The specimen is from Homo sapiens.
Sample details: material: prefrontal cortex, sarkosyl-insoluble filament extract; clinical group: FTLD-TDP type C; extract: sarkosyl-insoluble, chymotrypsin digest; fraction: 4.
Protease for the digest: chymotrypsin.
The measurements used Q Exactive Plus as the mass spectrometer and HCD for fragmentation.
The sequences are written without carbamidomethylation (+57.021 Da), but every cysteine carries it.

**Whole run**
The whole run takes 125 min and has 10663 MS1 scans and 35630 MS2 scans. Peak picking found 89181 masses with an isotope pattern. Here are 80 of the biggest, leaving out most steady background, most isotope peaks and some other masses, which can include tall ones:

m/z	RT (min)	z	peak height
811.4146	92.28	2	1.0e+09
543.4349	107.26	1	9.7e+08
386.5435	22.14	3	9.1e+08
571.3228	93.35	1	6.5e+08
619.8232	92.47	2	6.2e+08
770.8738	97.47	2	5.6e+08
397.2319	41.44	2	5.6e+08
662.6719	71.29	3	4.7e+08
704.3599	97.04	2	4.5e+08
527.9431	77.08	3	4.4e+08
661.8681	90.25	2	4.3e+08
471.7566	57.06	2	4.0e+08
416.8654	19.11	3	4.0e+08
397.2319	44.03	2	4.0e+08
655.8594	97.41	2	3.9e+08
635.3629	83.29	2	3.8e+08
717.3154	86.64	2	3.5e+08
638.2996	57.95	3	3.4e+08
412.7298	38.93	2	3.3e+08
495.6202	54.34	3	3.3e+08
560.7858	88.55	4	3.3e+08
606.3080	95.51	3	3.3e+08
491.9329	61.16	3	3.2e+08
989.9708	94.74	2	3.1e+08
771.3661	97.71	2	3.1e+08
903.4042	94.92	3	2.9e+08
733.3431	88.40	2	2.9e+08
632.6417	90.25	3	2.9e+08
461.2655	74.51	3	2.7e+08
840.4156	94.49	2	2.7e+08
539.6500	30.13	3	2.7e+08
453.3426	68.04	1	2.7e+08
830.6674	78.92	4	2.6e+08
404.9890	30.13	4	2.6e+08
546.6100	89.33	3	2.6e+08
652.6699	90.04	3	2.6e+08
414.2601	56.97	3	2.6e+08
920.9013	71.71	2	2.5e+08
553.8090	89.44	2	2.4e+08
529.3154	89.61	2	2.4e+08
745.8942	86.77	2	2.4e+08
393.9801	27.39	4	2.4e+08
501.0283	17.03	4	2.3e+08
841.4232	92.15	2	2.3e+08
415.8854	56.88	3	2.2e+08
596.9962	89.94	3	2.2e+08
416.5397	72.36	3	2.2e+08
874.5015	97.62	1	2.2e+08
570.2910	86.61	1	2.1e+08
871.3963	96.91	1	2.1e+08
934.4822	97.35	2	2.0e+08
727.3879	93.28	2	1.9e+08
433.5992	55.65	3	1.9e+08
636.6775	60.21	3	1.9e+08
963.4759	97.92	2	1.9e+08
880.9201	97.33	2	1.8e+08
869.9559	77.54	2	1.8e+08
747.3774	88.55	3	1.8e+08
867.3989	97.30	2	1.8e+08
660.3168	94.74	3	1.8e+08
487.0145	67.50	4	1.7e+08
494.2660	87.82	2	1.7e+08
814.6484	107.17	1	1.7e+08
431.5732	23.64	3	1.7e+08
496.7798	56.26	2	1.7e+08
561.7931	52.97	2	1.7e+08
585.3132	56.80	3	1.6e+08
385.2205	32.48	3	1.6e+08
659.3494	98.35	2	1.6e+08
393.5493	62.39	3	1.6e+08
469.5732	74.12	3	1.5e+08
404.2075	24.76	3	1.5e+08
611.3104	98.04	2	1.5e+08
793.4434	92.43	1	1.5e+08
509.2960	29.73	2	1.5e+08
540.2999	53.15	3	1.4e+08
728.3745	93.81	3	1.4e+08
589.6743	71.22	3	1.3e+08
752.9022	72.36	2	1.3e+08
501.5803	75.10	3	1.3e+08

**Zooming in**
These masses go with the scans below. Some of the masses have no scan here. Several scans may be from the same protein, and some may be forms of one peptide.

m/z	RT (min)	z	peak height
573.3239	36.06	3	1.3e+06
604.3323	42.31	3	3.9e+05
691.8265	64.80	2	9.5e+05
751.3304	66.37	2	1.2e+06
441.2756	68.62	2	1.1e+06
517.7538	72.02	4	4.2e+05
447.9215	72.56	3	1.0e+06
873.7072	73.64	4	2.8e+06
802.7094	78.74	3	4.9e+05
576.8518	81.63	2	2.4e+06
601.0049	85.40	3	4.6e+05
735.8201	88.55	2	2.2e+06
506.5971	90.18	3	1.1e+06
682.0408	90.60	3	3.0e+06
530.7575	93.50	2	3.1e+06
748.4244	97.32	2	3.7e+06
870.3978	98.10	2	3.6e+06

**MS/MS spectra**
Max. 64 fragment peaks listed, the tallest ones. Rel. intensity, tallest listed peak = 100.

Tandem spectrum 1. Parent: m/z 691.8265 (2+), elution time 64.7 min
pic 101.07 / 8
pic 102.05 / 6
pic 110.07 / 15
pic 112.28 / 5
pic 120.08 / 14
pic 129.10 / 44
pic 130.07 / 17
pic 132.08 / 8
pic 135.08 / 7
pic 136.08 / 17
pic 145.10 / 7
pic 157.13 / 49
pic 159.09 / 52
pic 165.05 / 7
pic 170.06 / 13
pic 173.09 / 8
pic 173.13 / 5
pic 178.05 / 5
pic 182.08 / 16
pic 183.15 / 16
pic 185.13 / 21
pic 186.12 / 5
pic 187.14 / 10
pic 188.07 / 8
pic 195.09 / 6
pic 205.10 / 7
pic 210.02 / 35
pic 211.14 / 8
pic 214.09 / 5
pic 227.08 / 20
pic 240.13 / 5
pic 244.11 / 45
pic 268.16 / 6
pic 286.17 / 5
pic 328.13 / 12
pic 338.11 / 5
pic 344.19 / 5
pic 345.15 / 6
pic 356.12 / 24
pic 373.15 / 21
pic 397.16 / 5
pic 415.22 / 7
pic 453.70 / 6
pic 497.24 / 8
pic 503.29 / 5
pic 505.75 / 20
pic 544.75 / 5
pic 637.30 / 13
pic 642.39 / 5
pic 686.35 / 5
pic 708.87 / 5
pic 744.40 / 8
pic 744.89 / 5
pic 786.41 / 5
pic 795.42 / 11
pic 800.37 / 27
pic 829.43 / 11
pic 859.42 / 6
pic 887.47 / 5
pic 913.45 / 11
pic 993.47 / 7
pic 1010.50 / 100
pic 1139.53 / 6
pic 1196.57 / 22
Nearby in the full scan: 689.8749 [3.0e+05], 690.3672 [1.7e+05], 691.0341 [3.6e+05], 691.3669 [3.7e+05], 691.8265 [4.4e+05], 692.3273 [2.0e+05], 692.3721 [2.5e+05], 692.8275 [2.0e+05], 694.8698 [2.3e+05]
Assigned peaks: imm. Q = 101.07, imm. E = 102.05, imm. Y = 136.08, imm. W = 159.09, y1 = 182.08, internal PI-CO = 183.15, internal PI = 211.14, b2 = 244.11, a3 = 345.15, b3 = 373.15, y8-NH3++ = 497.24, y8++ = 505.75, y5 = 637.30, y6 = 800.37, y7 = 913.45, y8-NH3 = 993.47, y8 = 1010.50, y10 = 1196.57
ID: WGEPIYRNGQY (very strong)
Source protein: Pyruvate dehydrogenase phosphatase regulatory subunit, mitochondrial (PDPR, Q8NCN5)

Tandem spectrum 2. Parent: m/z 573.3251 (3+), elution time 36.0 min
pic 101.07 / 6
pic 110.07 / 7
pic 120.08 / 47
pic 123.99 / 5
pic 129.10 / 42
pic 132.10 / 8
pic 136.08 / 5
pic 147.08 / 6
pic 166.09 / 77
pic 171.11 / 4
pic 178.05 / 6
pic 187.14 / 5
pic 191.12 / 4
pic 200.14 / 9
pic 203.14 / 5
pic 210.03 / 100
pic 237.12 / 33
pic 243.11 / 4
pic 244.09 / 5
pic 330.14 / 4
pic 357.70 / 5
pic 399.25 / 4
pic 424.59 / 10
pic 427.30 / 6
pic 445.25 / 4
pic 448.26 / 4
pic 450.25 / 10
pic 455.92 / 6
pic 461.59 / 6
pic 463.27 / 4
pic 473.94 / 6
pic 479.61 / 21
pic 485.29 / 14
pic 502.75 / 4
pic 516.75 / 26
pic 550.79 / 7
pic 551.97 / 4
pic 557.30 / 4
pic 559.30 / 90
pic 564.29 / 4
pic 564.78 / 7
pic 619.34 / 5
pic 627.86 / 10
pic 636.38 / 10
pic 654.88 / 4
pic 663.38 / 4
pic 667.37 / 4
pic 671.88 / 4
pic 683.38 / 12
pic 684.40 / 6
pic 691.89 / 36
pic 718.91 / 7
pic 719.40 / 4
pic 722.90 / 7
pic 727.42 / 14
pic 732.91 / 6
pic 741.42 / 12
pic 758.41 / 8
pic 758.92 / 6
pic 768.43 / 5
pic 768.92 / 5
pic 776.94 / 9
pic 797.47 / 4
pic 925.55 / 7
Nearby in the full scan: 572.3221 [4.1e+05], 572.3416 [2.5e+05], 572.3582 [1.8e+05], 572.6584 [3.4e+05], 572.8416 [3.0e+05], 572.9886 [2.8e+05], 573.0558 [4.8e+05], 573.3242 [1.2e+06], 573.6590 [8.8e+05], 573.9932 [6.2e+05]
Assigned peaks: imm. Q = 101.07, imm. F = 120.08, y1 = 166.09, b2 = 200.14, y2 = 237.12, internal SNQ = 330.14, b7++ = 399.25, b4 = 427.30, b8++ = 463.27, b11-NH3++ = 619.34, b11++ = 627.86, b12-NH3++ = 683.38, b6 = 684.40, b12++ = 691.89, b13-NH3++ = 732.91, b13++ = 741.42, b14-NH3++ = 768.43, b14++ = 776.94, b8 = 925.55
ID: AKKVQELQKSNQVAF (very strong)
Source protein: Exocyst complex component 5 (EXOC5, O00471)

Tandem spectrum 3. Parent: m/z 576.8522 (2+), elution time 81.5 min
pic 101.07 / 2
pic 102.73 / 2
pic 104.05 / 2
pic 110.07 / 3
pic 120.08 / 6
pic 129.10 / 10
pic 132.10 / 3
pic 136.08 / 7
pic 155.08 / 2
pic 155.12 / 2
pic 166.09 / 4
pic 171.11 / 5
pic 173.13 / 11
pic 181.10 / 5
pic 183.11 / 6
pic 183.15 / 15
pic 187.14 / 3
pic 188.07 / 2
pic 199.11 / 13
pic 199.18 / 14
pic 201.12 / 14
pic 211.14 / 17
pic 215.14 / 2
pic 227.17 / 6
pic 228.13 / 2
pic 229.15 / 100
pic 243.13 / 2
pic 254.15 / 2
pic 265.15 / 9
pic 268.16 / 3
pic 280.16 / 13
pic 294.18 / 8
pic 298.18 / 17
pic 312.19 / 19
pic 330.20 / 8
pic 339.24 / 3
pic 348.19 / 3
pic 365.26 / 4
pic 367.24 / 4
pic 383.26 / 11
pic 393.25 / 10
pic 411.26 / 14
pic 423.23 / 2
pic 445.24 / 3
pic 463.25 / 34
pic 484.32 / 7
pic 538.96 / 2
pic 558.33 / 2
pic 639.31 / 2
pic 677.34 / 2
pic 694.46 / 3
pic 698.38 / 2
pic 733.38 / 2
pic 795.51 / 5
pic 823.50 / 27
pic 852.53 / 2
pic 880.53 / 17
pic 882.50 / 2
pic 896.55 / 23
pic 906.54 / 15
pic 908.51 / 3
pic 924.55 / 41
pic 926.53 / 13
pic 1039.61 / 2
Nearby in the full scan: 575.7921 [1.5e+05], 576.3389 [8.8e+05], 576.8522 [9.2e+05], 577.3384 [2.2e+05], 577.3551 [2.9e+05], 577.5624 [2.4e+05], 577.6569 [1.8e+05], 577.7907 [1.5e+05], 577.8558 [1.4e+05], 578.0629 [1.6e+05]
Assigned peaks: y1 = 132.10, internal TP-CO = 171.11, internal TP-H2O = 181.10, internal LT-CO = 187.14, internal TP = 199.11, a2 = 199.18, y2-H2O = 211.14, internal LT = 215.14, b2 = 227.17, y2 = 229.15, internal LE = 243.13, y3-H2O = 312.19, y3 = 330.20, b4 = 484.32, b6 = 694.46, b7 = 823.50, a8 = 896.55, b8-H2O = 906.54, y8-H2O = 908.51, b8 = 924.55, y8 = 926.53, y9 = 1039.61
ID: LLTRPLETPL (very strong)
Source protein: Pyruvate dehydrogenase phosphatase regulatory subunit, mitochondrial (PDPR, Q8NCN5)

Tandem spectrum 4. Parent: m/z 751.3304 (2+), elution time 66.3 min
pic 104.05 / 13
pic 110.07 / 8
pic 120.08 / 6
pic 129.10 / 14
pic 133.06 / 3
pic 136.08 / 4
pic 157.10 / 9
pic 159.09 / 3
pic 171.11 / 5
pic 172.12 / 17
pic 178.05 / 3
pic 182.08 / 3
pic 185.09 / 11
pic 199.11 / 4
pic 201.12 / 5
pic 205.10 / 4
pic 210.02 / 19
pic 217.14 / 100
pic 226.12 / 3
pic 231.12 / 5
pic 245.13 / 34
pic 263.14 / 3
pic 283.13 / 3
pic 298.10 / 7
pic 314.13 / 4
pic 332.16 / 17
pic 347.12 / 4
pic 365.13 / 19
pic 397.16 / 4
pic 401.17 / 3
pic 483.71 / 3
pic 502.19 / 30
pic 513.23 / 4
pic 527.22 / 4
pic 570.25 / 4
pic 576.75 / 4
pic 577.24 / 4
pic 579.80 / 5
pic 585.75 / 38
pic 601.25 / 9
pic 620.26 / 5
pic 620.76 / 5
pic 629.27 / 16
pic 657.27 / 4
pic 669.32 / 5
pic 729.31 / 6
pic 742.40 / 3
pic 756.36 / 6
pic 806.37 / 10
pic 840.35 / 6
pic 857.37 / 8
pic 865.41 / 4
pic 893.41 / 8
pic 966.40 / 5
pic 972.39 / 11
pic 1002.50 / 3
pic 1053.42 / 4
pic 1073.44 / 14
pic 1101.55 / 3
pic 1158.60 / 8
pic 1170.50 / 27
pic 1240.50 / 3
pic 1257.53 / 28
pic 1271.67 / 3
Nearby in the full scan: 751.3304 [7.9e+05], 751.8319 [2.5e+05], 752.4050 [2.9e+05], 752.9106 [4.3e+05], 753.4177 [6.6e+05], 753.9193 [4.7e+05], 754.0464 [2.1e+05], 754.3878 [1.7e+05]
Assigned peaks: imm. M = 104.05, imm. H = 110.07, internal SP-CO = 157.10, imm. W = 159.09, internal PT-CO = 171.11, internal SP = 185.09, internal PT = 199.11, internal IS = 201.12, y1 = 205.10, a2 = 217.14, b2 = 245.13, internal HC = 298.10, internal PTD = 314.13, b3 = 332.16, y2-H2O = 347.12, y2 = 365.13, internal VHC = 397.16, internal SPTD = 401.17, y3 = 502.19, internal PTDQQ = 570.25, y9-H2O++ = 576.75, y9-NH3++ = 577.24, y9++ = 585.75, y4 = 601.25, y10-H2O++ = 620.26, y10-H2O++ iso1 = 620.76, y10++ = 629.27, internal PTDQQV = 669.32, y5 = 729.31, y6 = 857.37, y7 = 972.39, y8 = 1073.44, y9 = 1170.50, y10-NH3 = 1240.50, y10 = 1257.53
ID: MISPTDQQVHCW (very strong)
Source protein: Pyruvate dehydrogenase phosphatase regulatory subunit, mitochondrial (PDPR, Q8NCN5)

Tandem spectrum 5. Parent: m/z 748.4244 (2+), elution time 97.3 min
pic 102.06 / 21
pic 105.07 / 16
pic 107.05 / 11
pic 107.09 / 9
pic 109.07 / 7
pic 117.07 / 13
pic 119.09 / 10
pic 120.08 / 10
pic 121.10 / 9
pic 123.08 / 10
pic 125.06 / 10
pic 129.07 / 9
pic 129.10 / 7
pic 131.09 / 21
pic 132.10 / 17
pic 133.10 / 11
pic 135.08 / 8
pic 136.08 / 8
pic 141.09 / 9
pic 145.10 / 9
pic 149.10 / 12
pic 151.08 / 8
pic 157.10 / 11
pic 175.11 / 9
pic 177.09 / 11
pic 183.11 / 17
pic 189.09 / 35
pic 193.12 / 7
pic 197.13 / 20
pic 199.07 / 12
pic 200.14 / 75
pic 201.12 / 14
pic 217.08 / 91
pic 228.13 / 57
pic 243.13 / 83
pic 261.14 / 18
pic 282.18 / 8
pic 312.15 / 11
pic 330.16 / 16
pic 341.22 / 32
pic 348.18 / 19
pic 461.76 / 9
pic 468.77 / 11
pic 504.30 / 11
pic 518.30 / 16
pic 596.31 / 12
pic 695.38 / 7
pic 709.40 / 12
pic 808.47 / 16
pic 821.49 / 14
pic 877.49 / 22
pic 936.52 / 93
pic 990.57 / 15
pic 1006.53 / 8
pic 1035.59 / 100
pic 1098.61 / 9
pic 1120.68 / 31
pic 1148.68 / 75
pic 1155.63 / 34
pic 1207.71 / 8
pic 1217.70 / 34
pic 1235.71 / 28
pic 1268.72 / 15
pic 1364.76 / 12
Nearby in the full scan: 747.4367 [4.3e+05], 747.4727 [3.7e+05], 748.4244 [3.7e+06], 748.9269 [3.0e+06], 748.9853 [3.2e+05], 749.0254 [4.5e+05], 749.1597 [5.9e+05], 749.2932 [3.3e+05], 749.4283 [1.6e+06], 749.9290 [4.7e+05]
Assigned peaks: imm. E = 102.06, y1 = 132.10, internal LS-H2O = 183.11, internal SE-CO = 189.09, internal SE-H2O = 199.07, a2 = 200.14, internal LS = 201.12, internal SE = 217.08, b2 = 228.13, y2-H2O = 243.13, y2 = 261.14, y3-H2O = 330.16, b3 = 341.22, y3 = 348.18, b9++ = 468.77, b10++ = 518.30, b8 = 821.49, b9 = 936.52, b10 = 1035.59, y10 = 1098.61, a11 = 1120.68, b11 = 1148.68, y11 = 1155.63, a12 = 1207.71, b12-H2O = 1217.70, b12 = 1235.71, y12 = 1268.72, b13 = 1364.76
ID: NLIGPRAVDVLSEL (very strong)
Source protein: Pyruvate dehydrogenase phosphatase regulatory subunit, mitochondrial (PDPR, Q8NCN5)

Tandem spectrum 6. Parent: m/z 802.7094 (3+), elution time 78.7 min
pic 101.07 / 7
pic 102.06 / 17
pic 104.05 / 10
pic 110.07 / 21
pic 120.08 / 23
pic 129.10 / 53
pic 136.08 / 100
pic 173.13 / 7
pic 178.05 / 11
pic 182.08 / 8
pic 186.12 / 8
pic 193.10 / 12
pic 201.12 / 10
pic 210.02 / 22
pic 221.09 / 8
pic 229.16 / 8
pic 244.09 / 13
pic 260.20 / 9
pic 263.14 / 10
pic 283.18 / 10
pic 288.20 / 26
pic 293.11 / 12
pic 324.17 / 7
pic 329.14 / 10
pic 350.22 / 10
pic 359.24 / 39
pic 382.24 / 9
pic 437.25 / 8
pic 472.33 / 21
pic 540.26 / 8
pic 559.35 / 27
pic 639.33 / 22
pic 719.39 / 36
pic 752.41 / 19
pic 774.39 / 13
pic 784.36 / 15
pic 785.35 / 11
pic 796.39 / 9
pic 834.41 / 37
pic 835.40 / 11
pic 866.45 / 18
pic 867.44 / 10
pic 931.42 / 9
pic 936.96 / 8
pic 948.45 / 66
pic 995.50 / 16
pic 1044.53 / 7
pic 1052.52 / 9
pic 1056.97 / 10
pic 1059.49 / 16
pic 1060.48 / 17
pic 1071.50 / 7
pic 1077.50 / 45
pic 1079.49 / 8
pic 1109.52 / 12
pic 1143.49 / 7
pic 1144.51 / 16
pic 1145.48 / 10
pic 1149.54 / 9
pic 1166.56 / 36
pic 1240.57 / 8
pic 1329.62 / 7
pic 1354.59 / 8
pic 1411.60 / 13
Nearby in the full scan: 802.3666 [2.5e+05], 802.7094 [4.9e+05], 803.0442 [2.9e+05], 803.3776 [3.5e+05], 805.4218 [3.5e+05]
Assigned peaks: imm. E = 102.06, imm. M = 104.05, imm. H = 110.07, imm. Y = 136.08, internal SI-CO = 173.13, internal GY-CO = 193.10, internal SI = 201.12, internal GY = 221.09, internal NE = 244.09, y2 = 288.20, internal YE = 293.11, b3 = 350.22, y3 = 359.24, y4 = 472.33, y5 = 559.35, b6 = 639.33, y6 = 719.39, b7 = 752.41, y7 = 834.41, b8 = 866.45, y8-NH3 = 931.42, y8 = 948.45, b9 = 995.50, b10 = 1052.52, y9-H2O = 1059.49, y9-NH3 = 1060.48, y9 = 1077.50, b12-NH3 = 1149.54, b12 = 1166.56, y10 = 1240.57, b13 = 1329.62, y12 = 1354.59
ID: IVHTGMLNEGGGYENDCSIARL (very strong)
Source protein: Pyruvate dehydrogenase phosphatase regulatory subunit, mitochondrial (PDPR, Q8NCN5)

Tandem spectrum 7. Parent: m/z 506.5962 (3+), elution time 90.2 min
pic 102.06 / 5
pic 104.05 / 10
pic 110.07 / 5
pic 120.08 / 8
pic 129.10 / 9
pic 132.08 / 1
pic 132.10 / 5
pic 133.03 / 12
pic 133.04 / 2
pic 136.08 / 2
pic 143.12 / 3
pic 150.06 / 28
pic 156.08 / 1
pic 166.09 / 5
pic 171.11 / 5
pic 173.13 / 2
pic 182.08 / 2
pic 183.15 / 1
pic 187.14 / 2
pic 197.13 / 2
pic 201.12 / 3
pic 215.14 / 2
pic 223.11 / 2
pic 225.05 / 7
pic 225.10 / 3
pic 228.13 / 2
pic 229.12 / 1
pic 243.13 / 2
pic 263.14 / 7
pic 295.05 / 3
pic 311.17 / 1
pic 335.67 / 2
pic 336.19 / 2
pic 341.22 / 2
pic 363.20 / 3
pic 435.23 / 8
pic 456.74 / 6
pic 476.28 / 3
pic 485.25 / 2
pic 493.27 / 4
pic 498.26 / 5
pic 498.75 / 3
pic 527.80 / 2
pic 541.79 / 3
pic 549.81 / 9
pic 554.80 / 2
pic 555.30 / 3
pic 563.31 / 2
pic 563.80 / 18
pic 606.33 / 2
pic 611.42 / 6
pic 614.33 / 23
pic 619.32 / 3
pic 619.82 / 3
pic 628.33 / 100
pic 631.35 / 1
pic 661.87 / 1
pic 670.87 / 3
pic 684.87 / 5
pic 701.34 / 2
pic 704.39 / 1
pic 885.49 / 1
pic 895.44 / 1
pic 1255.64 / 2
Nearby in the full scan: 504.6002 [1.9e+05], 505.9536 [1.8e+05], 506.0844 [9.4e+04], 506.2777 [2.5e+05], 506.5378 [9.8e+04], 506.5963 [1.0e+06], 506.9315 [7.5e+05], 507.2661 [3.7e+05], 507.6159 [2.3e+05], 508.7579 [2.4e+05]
Assigned peaks: imm. E = 102.06, imm. M = 104.05, y1 = 150.06, internal TL-CO = 187.14, internal TL-H2O = 197.13, internal TL = 215.14, internal EL = 243.13, y2 = 263.14, b5++ = 335.67, b7++ = 456.74, b8-H2O++ = 498.26, b8-NH3++ = 498.75, b9-H2O++ = 554.80, b9-H2O++ iso1 = 555.30, b9++ = 563.80, b10-H2O++ = 619.32, b10-NH3++ = 619.82, b10++ = 628.33, b11++ = 684.87, b7-NH3 = 895.44, b10 = 1255.64
ID: RRMPELETLEIM (strong)
Source protein: Pyruvate dehydrogenase phosphatase regulatory subunit, mitochondrial (PDPR, Q8NCN5)

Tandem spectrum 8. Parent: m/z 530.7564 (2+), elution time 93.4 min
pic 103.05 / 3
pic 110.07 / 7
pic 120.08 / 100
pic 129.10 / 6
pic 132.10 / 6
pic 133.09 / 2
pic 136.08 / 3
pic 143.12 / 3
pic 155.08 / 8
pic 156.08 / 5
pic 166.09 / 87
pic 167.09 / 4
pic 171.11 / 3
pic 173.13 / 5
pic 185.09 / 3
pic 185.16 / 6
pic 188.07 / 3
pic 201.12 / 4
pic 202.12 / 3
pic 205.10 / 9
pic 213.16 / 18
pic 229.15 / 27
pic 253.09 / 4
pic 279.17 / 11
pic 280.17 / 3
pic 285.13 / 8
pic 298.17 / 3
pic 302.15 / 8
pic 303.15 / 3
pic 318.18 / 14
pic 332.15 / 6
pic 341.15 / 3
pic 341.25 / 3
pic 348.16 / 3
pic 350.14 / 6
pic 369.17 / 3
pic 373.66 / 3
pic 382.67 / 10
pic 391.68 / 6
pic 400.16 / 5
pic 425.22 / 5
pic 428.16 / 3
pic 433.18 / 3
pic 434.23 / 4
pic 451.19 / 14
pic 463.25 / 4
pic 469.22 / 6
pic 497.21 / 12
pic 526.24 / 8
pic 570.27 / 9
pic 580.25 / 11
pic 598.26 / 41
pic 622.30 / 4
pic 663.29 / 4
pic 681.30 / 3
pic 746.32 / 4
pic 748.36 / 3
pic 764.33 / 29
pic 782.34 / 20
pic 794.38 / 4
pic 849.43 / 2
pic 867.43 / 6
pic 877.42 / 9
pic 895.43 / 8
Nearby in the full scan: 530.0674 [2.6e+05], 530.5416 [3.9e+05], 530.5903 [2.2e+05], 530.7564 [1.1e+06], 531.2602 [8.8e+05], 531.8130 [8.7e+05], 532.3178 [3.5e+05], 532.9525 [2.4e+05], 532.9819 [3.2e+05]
Assigned peaks: imm. H = 110.07, imm. F = 120.08, y1 = 166.09, a2 = 171.11, internal SL-CO = 173.13, internal PS = 185.09, internal SL = 201.12, internal DH = 253.09, y2 = 279.17, internal HF = 285.13, b6++ = 348.16, internal PDH = 350.14, b7-H2O++ = 382.67, b7++ = 391.68, internal DHF = 400.16, b4-H2O = 433.18, b4 = 451.19, y4 = 463.25, internal HFPS = 469.22, internal PDHF = 497.21, a5 = 570.27, b5-H2O = 580.25, b5 = 598.26, internal PDHFPS = 681.30, b7-H2O = 764.33, b7 = 782.34, a8 = 867.43, b8-H2O = 877.42, b8 = 895.43
ID: TPDHFPSLF (very strong)
Source protein: Pyruvate dehydrogenase phosphatase regulatory subunit, mitochondrial (PDPR, Q8NCN5)

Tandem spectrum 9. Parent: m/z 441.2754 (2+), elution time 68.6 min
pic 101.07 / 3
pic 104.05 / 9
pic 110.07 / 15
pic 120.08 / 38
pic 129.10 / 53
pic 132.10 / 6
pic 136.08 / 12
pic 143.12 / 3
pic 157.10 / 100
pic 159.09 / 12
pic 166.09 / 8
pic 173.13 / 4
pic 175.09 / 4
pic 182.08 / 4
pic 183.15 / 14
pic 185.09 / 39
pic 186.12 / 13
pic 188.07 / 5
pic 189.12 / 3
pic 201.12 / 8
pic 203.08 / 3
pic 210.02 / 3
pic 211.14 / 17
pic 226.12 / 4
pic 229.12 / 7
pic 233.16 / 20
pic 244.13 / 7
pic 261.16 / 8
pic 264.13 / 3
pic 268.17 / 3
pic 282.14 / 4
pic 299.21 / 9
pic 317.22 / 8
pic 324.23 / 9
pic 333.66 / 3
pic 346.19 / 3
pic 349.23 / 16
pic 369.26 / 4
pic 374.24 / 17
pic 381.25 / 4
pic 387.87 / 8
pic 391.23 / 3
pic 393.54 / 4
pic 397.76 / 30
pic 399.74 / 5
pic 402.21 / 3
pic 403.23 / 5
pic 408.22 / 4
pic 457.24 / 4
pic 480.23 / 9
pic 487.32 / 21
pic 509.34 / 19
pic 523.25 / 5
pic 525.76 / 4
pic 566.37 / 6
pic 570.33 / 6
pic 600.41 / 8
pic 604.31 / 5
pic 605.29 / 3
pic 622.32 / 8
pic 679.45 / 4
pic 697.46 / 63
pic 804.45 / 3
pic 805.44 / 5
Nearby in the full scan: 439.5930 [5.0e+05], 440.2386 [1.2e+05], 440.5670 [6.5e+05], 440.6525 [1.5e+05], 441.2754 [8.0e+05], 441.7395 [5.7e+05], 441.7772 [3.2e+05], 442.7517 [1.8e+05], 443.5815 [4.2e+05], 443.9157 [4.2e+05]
Assigned peaks: y1 = 132.10, a2 = 157.10, internal PL-CO = 183.15, b2 = 185.09, internal GK = 186.12, y2 = 189.12, internal PL = 211.14, b3-H2O = 264.13, b3 = 282.14, y3-H2O = 299.21, y3 = 317.22, internal PLL = 324.23, y7++ = 349.23, y4 = 374.24, internal PLLG = 381.25, y8++ = 397.76, y5 = 487.32, internal PLLGK = 509.34, internal PLLGKG = 566.37, y6 = 600.41, y7 = 697.46
ID: SPPLLGKGL (very strong)
Source protein: Cytochrome P450 4X1 (CYP4X1, Q8N118)

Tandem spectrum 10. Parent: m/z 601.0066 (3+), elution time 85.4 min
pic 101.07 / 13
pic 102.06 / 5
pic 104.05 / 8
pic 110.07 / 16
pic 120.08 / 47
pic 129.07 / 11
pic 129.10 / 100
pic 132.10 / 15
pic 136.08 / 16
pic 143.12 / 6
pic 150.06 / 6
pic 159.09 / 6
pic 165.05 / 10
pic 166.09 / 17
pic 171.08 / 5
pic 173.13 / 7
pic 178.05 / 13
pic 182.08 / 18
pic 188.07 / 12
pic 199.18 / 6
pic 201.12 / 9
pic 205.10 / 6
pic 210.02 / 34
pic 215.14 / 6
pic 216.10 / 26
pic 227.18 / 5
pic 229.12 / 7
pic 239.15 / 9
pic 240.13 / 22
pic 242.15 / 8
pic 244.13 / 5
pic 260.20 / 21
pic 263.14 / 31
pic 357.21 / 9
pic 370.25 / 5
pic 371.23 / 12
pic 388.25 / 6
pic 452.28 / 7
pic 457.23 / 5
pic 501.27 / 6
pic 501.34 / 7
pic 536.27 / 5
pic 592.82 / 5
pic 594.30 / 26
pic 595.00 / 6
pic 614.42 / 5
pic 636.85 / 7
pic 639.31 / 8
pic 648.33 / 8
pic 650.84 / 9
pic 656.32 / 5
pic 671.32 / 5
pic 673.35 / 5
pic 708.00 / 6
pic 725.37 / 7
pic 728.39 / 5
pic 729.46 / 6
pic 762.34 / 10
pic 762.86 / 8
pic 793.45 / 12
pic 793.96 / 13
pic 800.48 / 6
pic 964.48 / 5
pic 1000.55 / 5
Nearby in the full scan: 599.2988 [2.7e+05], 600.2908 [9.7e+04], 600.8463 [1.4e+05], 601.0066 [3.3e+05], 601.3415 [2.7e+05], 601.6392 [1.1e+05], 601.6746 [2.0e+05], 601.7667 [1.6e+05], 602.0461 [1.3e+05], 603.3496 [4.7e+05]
Assigned peaks: imm. Q = 101.07, imm. E = 102.06, y1 = 132.10, b2 = 216.10, y2 = 260.20, y3-H2O = 370.25, y3-NH3 = 371.23, y3 = 388.25, b8-NH3++ = 457.23, b9++ = 501.27, y4 = 501.34, b11++ = 594.30, p-H2O+++ = 595.00, y5 = 614.42, b12++ = 650.84, b6-NH3 = 656.32, b6 = 673.35, y6 = 729.46, y14++ = 793.45, y14++ iso1 = 793.96, y7 = 800.48, y9 = 1000.55
ID: TNSEKIKEAADIIQKL (very strong)
Source protein: Exocyst complex component 5 (EXOC5, O00471)

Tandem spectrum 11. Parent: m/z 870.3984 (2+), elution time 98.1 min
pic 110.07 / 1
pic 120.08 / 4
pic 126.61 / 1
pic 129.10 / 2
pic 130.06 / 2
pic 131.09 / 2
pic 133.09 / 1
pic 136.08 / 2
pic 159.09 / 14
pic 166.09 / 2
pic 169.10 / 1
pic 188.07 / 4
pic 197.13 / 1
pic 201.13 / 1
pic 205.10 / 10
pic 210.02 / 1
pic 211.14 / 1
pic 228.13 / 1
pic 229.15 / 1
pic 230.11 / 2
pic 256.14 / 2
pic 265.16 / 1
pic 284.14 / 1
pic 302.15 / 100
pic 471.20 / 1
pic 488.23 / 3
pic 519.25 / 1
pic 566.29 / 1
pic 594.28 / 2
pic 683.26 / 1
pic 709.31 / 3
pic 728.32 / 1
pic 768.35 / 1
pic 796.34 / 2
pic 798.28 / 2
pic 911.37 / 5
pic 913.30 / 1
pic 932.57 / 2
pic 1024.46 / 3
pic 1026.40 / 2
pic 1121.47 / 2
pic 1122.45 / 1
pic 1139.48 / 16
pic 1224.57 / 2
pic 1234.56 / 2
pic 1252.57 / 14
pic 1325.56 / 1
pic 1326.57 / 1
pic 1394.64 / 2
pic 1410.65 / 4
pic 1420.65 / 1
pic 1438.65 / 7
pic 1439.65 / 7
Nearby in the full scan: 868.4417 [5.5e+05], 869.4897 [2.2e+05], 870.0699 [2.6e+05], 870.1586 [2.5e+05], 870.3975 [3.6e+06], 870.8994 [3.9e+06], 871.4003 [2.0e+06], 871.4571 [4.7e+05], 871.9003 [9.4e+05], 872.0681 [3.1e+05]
Assigned peaks: imm. H = 110.07, imm. W = 159.09, y1 = 205.10, y2-H2O = 284.14, y2 = 302.15, y3 = 488.23, a5 = 566.29, b5 = 594.28, b6 = 709.31, b13++ = 768.35, b7 = 796.34, b8 = 911.37, b9 = 1024.46, b10-H2O = 1121.47, b10 = 1139.48, a11 = 1224.57, b11-H2O = 1234.56, b11 = 1252.57, a12 = 1410.65, b12 = 1438.65, b12 iso1 = 1439.65
ID: ILDDHDSDLDLWPW (very strong)
Source protein: Pyruvate dehydrogenase phosphatase regulatory subunit, mitochondrial (PDPR, Q8NCN5)

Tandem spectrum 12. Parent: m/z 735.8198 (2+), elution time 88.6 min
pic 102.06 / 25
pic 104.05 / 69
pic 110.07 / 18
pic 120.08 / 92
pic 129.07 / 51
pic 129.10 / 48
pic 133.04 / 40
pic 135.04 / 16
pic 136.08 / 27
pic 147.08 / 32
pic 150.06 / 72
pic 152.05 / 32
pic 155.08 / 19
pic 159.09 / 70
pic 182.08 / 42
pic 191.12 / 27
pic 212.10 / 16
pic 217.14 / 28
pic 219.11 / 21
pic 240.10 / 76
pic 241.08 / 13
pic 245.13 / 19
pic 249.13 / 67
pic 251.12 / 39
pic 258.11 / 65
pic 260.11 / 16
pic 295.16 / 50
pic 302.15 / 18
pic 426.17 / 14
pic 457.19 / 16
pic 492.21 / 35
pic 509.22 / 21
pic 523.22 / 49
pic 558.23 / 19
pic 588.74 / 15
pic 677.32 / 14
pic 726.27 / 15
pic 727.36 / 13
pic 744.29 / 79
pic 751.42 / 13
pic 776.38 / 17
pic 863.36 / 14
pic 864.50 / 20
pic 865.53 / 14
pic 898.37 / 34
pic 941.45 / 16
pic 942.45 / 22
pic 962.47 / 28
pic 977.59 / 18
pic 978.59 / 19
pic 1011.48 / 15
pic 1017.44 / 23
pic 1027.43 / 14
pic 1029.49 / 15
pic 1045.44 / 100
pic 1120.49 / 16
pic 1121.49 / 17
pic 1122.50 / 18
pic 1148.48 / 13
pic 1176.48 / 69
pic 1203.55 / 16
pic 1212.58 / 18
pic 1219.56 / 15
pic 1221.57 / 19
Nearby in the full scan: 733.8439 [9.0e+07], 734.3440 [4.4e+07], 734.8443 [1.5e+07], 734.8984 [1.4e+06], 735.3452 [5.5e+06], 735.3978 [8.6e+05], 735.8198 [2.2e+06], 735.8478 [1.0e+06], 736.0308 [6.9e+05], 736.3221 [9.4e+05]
Assigned peaks: imm. E = 102.06, imm. M = 104.05, imm. H = 110.07, imm. F = 120.08, imm. Y = 136.08, y1 = 182.08, y2 = 295.16, internal PGF = 302.15, b4 = 457.19, b10++ = 523.22, b5 = 558.23, b11++ = 588.74, b7 = 744.29, b9 = 898.37, a10 = 1017.44, b10-H2O = 1027.43, b10 = 1045.44, a11 = 1148.48, b11 = 1176.48
ID: SMTHTGEPGFMLY (very strong)
Source protein: Pyruvate dehydrogenase phosphatase regulatory subunit, mitochondrial (PDPR, Q8NCN5)

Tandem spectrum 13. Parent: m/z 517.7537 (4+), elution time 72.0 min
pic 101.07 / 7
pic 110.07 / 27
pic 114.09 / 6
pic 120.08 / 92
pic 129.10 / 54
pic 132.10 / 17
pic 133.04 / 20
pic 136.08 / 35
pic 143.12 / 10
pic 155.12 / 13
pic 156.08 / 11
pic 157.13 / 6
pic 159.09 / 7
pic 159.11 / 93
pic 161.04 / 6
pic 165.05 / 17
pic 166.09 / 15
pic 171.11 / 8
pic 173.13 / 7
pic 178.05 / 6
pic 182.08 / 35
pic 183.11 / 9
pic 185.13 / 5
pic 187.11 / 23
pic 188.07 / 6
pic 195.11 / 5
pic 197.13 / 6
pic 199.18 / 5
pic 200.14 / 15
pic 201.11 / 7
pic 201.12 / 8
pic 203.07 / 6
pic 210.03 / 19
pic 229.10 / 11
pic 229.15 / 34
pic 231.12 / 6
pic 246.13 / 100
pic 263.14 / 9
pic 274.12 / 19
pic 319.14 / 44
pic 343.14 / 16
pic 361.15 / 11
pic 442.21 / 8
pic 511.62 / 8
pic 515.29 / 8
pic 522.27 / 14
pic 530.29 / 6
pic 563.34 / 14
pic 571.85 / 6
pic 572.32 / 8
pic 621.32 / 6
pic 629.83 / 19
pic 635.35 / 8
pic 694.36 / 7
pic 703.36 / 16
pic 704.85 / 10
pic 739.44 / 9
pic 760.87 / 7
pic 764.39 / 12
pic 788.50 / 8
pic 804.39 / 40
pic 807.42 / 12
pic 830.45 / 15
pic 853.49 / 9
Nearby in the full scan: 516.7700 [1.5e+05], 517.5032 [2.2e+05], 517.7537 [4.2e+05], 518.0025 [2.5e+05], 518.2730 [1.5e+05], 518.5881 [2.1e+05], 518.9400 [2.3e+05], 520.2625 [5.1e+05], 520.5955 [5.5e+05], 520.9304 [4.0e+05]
Assigned peaks: imm. H = 110.07, imm. F = 120.08, a1 = 133.04, imm. Y = 136.08, internal GL-CO = 143.12, internal SV-CO = 159.11, internal GL = 171.11, internal LS-CO = 173.13, y1 = 182.08, internal LS-H2O = 183.11, internal SV = 187.11, internal AK = 200.14, internal LS = 201.12, internal SD = 203.07, a2 = 246.13, b2 = 274.12, y2 = 319.14, b3-H2O = 343.14, b3 = 361.15, b4-H2O = 442.21, y9++ = 515.29, y10++ = 572.32, y11-NH3++ = 621.32, y11++ = 629.83, y12-H2O++ = 694.36, y12++ = 703.36, y13++ = 760.87, y14++ = 804.39, y7 = 830.45
ID: CLSVSDFDNAKGLNVKHY with an M+1 precursor (very strong)
Source protein: Proto-oncogene tyrosine-protein kinase Src (SRC, P12931)

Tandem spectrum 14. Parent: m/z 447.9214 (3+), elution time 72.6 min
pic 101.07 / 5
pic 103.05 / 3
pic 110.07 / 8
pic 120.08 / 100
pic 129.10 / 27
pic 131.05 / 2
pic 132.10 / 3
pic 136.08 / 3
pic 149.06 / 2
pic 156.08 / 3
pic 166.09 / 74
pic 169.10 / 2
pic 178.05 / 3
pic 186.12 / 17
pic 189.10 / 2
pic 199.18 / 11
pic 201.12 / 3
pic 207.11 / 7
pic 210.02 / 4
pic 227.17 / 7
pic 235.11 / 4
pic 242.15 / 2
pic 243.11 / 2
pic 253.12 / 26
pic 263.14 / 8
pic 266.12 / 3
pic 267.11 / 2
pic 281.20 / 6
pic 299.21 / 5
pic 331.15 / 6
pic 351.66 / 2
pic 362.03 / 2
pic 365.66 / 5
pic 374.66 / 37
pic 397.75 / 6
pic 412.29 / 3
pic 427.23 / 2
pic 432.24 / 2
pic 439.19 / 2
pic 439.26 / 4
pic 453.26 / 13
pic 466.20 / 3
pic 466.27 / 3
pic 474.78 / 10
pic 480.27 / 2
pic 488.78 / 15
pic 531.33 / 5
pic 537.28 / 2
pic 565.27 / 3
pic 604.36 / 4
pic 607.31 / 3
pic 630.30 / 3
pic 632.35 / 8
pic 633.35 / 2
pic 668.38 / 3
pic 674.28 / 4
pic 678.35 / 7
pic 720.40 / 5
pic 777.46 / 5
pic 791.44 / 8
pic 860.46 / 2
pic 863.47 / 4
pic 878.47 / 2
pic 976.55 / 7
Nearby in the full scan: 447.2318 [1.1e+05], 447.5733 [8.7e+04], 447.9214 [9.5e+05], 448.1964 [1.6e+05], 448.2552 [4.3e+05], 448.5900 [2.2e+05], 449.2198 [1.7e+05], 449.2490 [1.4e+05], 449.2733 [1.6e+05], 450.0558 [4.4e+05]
Assigned peaks: imm. Q = 101.07, imm. H = 110.07, imm. F = 120.08, y1 = 166.09, b2-NH3 = 169.10, b2 = 186.12, internal LL-CO = 199.18, internal IS = 201.12, internal LL = 227.17, y2-H2O = 235.11, y2 = 253.12, internal HQ = 266.12, internal EH = 267.11, b3-H2O = 281.20, b3 = 299.21, b4 = 412.29, b8++ = 453.26, internal EHQA = 466.20, b9-NH3++ = 480.27, b9++ = 488.78, b7 = 777.46, b9 = 976.55
ID: GKLLVEHQAISF (very strong)
Source protein: Medium-chain specific acyl-CoA dehydrogenase, mitochondrial (ACADM, P11310)

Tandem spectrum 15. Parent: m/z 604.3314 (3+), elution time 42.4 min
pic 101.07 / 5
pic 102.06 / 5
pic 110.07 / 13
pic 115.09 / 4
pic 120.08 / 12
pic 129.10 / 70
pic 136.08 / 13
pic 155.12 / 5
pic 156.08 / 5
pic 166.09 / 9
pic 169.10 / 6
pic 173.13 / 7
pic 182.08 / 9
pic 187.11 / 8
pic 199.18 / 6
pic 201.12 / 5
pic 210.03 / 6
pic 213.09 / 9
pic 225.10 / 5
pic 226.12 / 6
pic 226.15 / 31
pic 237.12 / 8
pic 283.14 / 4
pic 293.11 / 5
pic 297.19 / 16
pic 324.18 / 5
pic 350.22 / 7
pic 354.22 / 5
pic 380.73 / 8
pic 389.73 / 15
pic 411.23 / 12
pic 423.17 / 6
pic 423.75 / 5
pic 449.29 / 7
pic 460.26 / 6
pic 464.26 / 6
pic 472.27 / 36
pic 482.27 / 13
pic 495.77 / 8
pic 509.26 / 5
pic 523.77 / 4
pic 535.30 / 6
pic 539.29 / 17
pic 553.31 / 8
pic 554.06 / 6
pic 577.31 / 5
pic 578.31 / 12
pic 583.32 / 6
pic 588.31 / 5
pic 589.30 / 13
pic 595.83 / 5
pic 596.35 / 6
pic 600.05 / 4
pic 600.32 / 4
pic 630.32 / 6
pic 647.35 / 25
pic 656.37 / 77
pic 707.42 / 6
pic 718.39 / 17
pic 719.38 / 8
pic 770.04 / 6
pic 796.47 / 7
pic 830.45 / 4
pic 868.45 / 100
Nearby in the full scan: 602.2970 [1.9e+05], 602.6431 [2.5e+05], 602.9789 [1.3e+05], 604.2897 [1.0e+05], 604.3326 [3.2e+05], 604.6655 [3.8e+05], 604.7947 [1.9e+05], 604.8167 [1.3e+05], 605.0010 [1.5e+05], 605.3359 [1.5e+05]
Assigned peaks: imm. F = 120.08, y1 = 166.09, internal AP = 169.10, a2 = 199.18, internal DP = 213.09, internal PK = 226.15, y2 = 237.12, internal PAN = 283.14, internal PKA = 297.19, y6++ = 324.18, internal PANK = 411.23, y8++ = 423.75, y9++ = 472.27, internal PANKA = 482.27, y11++ = 578.31, y6-NH3 = 630.32, y6 = 647.35, b6 = 656.37, y7 = 718.39, b8 = 868.45
ID: LLARSDPDPKAPANKAF (strong)
Source protein: Medium-chain specific acyl-CoA dehydrogenase, mitochondrial (ACADM, P11310)

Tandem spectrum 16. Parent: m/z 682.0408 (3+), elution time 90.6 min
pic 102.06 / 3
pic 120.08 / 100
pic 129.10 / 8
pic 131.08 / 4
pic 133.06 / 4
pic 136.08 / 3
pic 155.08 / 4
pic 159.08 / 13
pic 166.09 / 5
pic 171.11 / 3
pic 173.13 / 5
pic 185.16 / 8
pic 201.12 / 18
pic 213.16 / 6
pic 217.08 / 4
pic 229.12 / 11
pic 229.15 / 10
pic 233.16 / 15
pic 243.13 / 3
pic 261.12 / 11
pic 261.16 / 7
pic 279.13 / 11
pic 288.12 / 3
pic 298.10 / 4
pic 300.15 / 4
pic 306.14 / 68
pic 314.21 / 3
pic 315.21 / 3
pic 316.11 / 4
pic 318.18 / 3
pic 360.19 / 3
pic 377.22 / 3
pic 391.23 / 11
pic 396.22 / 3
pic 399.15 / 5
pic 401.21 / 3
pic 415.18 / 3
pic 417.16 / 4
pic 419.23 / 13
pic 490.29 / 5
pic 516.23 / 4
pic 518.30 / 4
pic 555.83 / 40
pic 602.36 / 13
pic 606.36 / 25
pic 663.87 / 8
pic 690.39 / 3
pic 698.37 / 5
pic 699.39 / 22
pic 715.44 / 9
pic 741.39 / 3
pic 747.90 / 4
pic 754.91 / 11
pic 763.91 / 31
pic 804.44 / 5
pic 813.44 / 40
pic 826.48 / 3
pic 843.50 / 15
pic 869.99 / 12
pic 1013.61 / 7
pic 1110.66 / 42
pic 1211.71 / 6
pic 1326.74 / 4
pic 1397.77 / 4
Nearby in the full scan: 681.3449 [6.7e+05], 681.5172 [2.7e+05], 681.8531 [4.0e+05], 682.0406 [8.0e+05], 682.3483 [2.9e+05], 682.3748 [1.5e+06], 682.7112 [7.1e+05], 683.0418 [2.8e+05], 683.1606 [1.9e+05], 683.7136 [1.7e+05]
Assigned peaks: imm. E = 102.06, imm. F = 120.08, a2 = 131.08, internal PG = 155.08, b2 = 159.08, internal GI = 171.11, internal IV-CO = 185.16, internal VE-CO = 201.12, internal IV = 213.16, internal DT = 217.08, internal VE = 229.12, internal FI-CO = 233.16, y2-H2O = 243.13, internal FI = 261.16, internal ADT = 288.12, internal EAD-H2O = 298.10, internal VEA = 300.15, b3 = 306.14, internal EAD = 316.11, internal GFI = 318.18, a4 = 391.23, internal PGIQ = 396.22, internal VEAD = 415.18, internal EADT = 417.16, b4 = 419.23, b5 = 518.30, y10++ = 555.83, y5 = 602.36, y11++ = 606.36, y12++ = 663.87, y13-H2O++ = 690.39, y13++ = 699.39, y6 = 715.44, y14-H2O++ = 754.91, y14++ = 763.91, y15-H2O++ = 804.44, y15++ = 813.44, y7-NH3 = 826.48, y7 = 843.50, y16++ = 869.99, y9 = 1013.61, y10 = 1110.66, y11 = 1211.71, y12 = 1326.74, y13 = 1397.77
ID: TGFIVEADTPGIQIGRKEL (very strong)
Source protein: Medium-chain specific acyl-CoA dehydrogenase, mitochondrial (ACADM, P11310)

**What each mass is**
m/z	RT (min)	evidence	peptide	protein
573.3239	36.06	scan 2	AKKVQELQKSNQVAF	EXOC5
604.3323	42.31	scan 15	LLARSDPDPKAPANKAF	ACADM
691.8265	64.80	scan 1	WGEPIYRNGQY	PDPR
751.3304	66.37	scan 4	MISPTDQQVHCW	PDPR
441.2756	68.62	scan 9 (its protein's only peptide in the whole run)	SPPLLGKGL	CYP4X1 (rests on one peptide)
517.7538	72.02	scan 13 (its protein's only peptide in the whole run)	CLSVSDFDNAKGLNVKHY with an M+1 precursor	SRC (rests on one peptide)
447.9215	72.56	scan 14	GKLLVEHQAISF	ACADM
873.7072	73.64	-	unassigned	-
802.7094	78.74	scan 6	IVHTGMLNEGGGYENDCSIARL	PDPR
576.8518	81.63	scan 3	LLTRPLETPL	PDPR
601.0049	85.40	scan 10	TNSEKIKEAADIIQKL	EXOC5
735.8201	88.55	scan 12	SMTHTGEPGFMLY	PDPR
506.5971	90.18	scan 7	RRMPELETLEIM	PDPR
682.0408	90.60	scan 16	TGFIVEADTPGIQIGRKEL	ACADM
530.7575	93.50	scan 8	TPDHFPSLF	PDPR
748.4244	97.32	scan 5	NLIGPRAVDVLSEL	PDPR
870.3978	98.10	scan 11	ILDDHDSDLDLWPW	PDPR

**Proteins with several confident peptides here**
- Scans 1, 3, 4, 5, 6, 7, 8, 11 and 12: 9 peptides of Pyruvate dehydrogenase phosphatase regulatory subunit, mitochondrial (PDPR, Q8NCN5). These scans cover residues 268-277, 341-352, 560-581, 588-599, 625-638, 644-652, 668-680 and 771-795 of its 879 residues.
- Scans 2 and 10: 2 peptides of Exocyst complex component 5 (EXOC5, O00471). These scans cover residues 79-93 and 151-166 of its 708 residues.
- Scans 14, 15 and 16: 3 peptides of Medium-chain specific acyl-CoA dehydrogenase, mitochondrial (ACADM, P11310). These scans cover residues 203-238 and 310-321 of its 421 residues.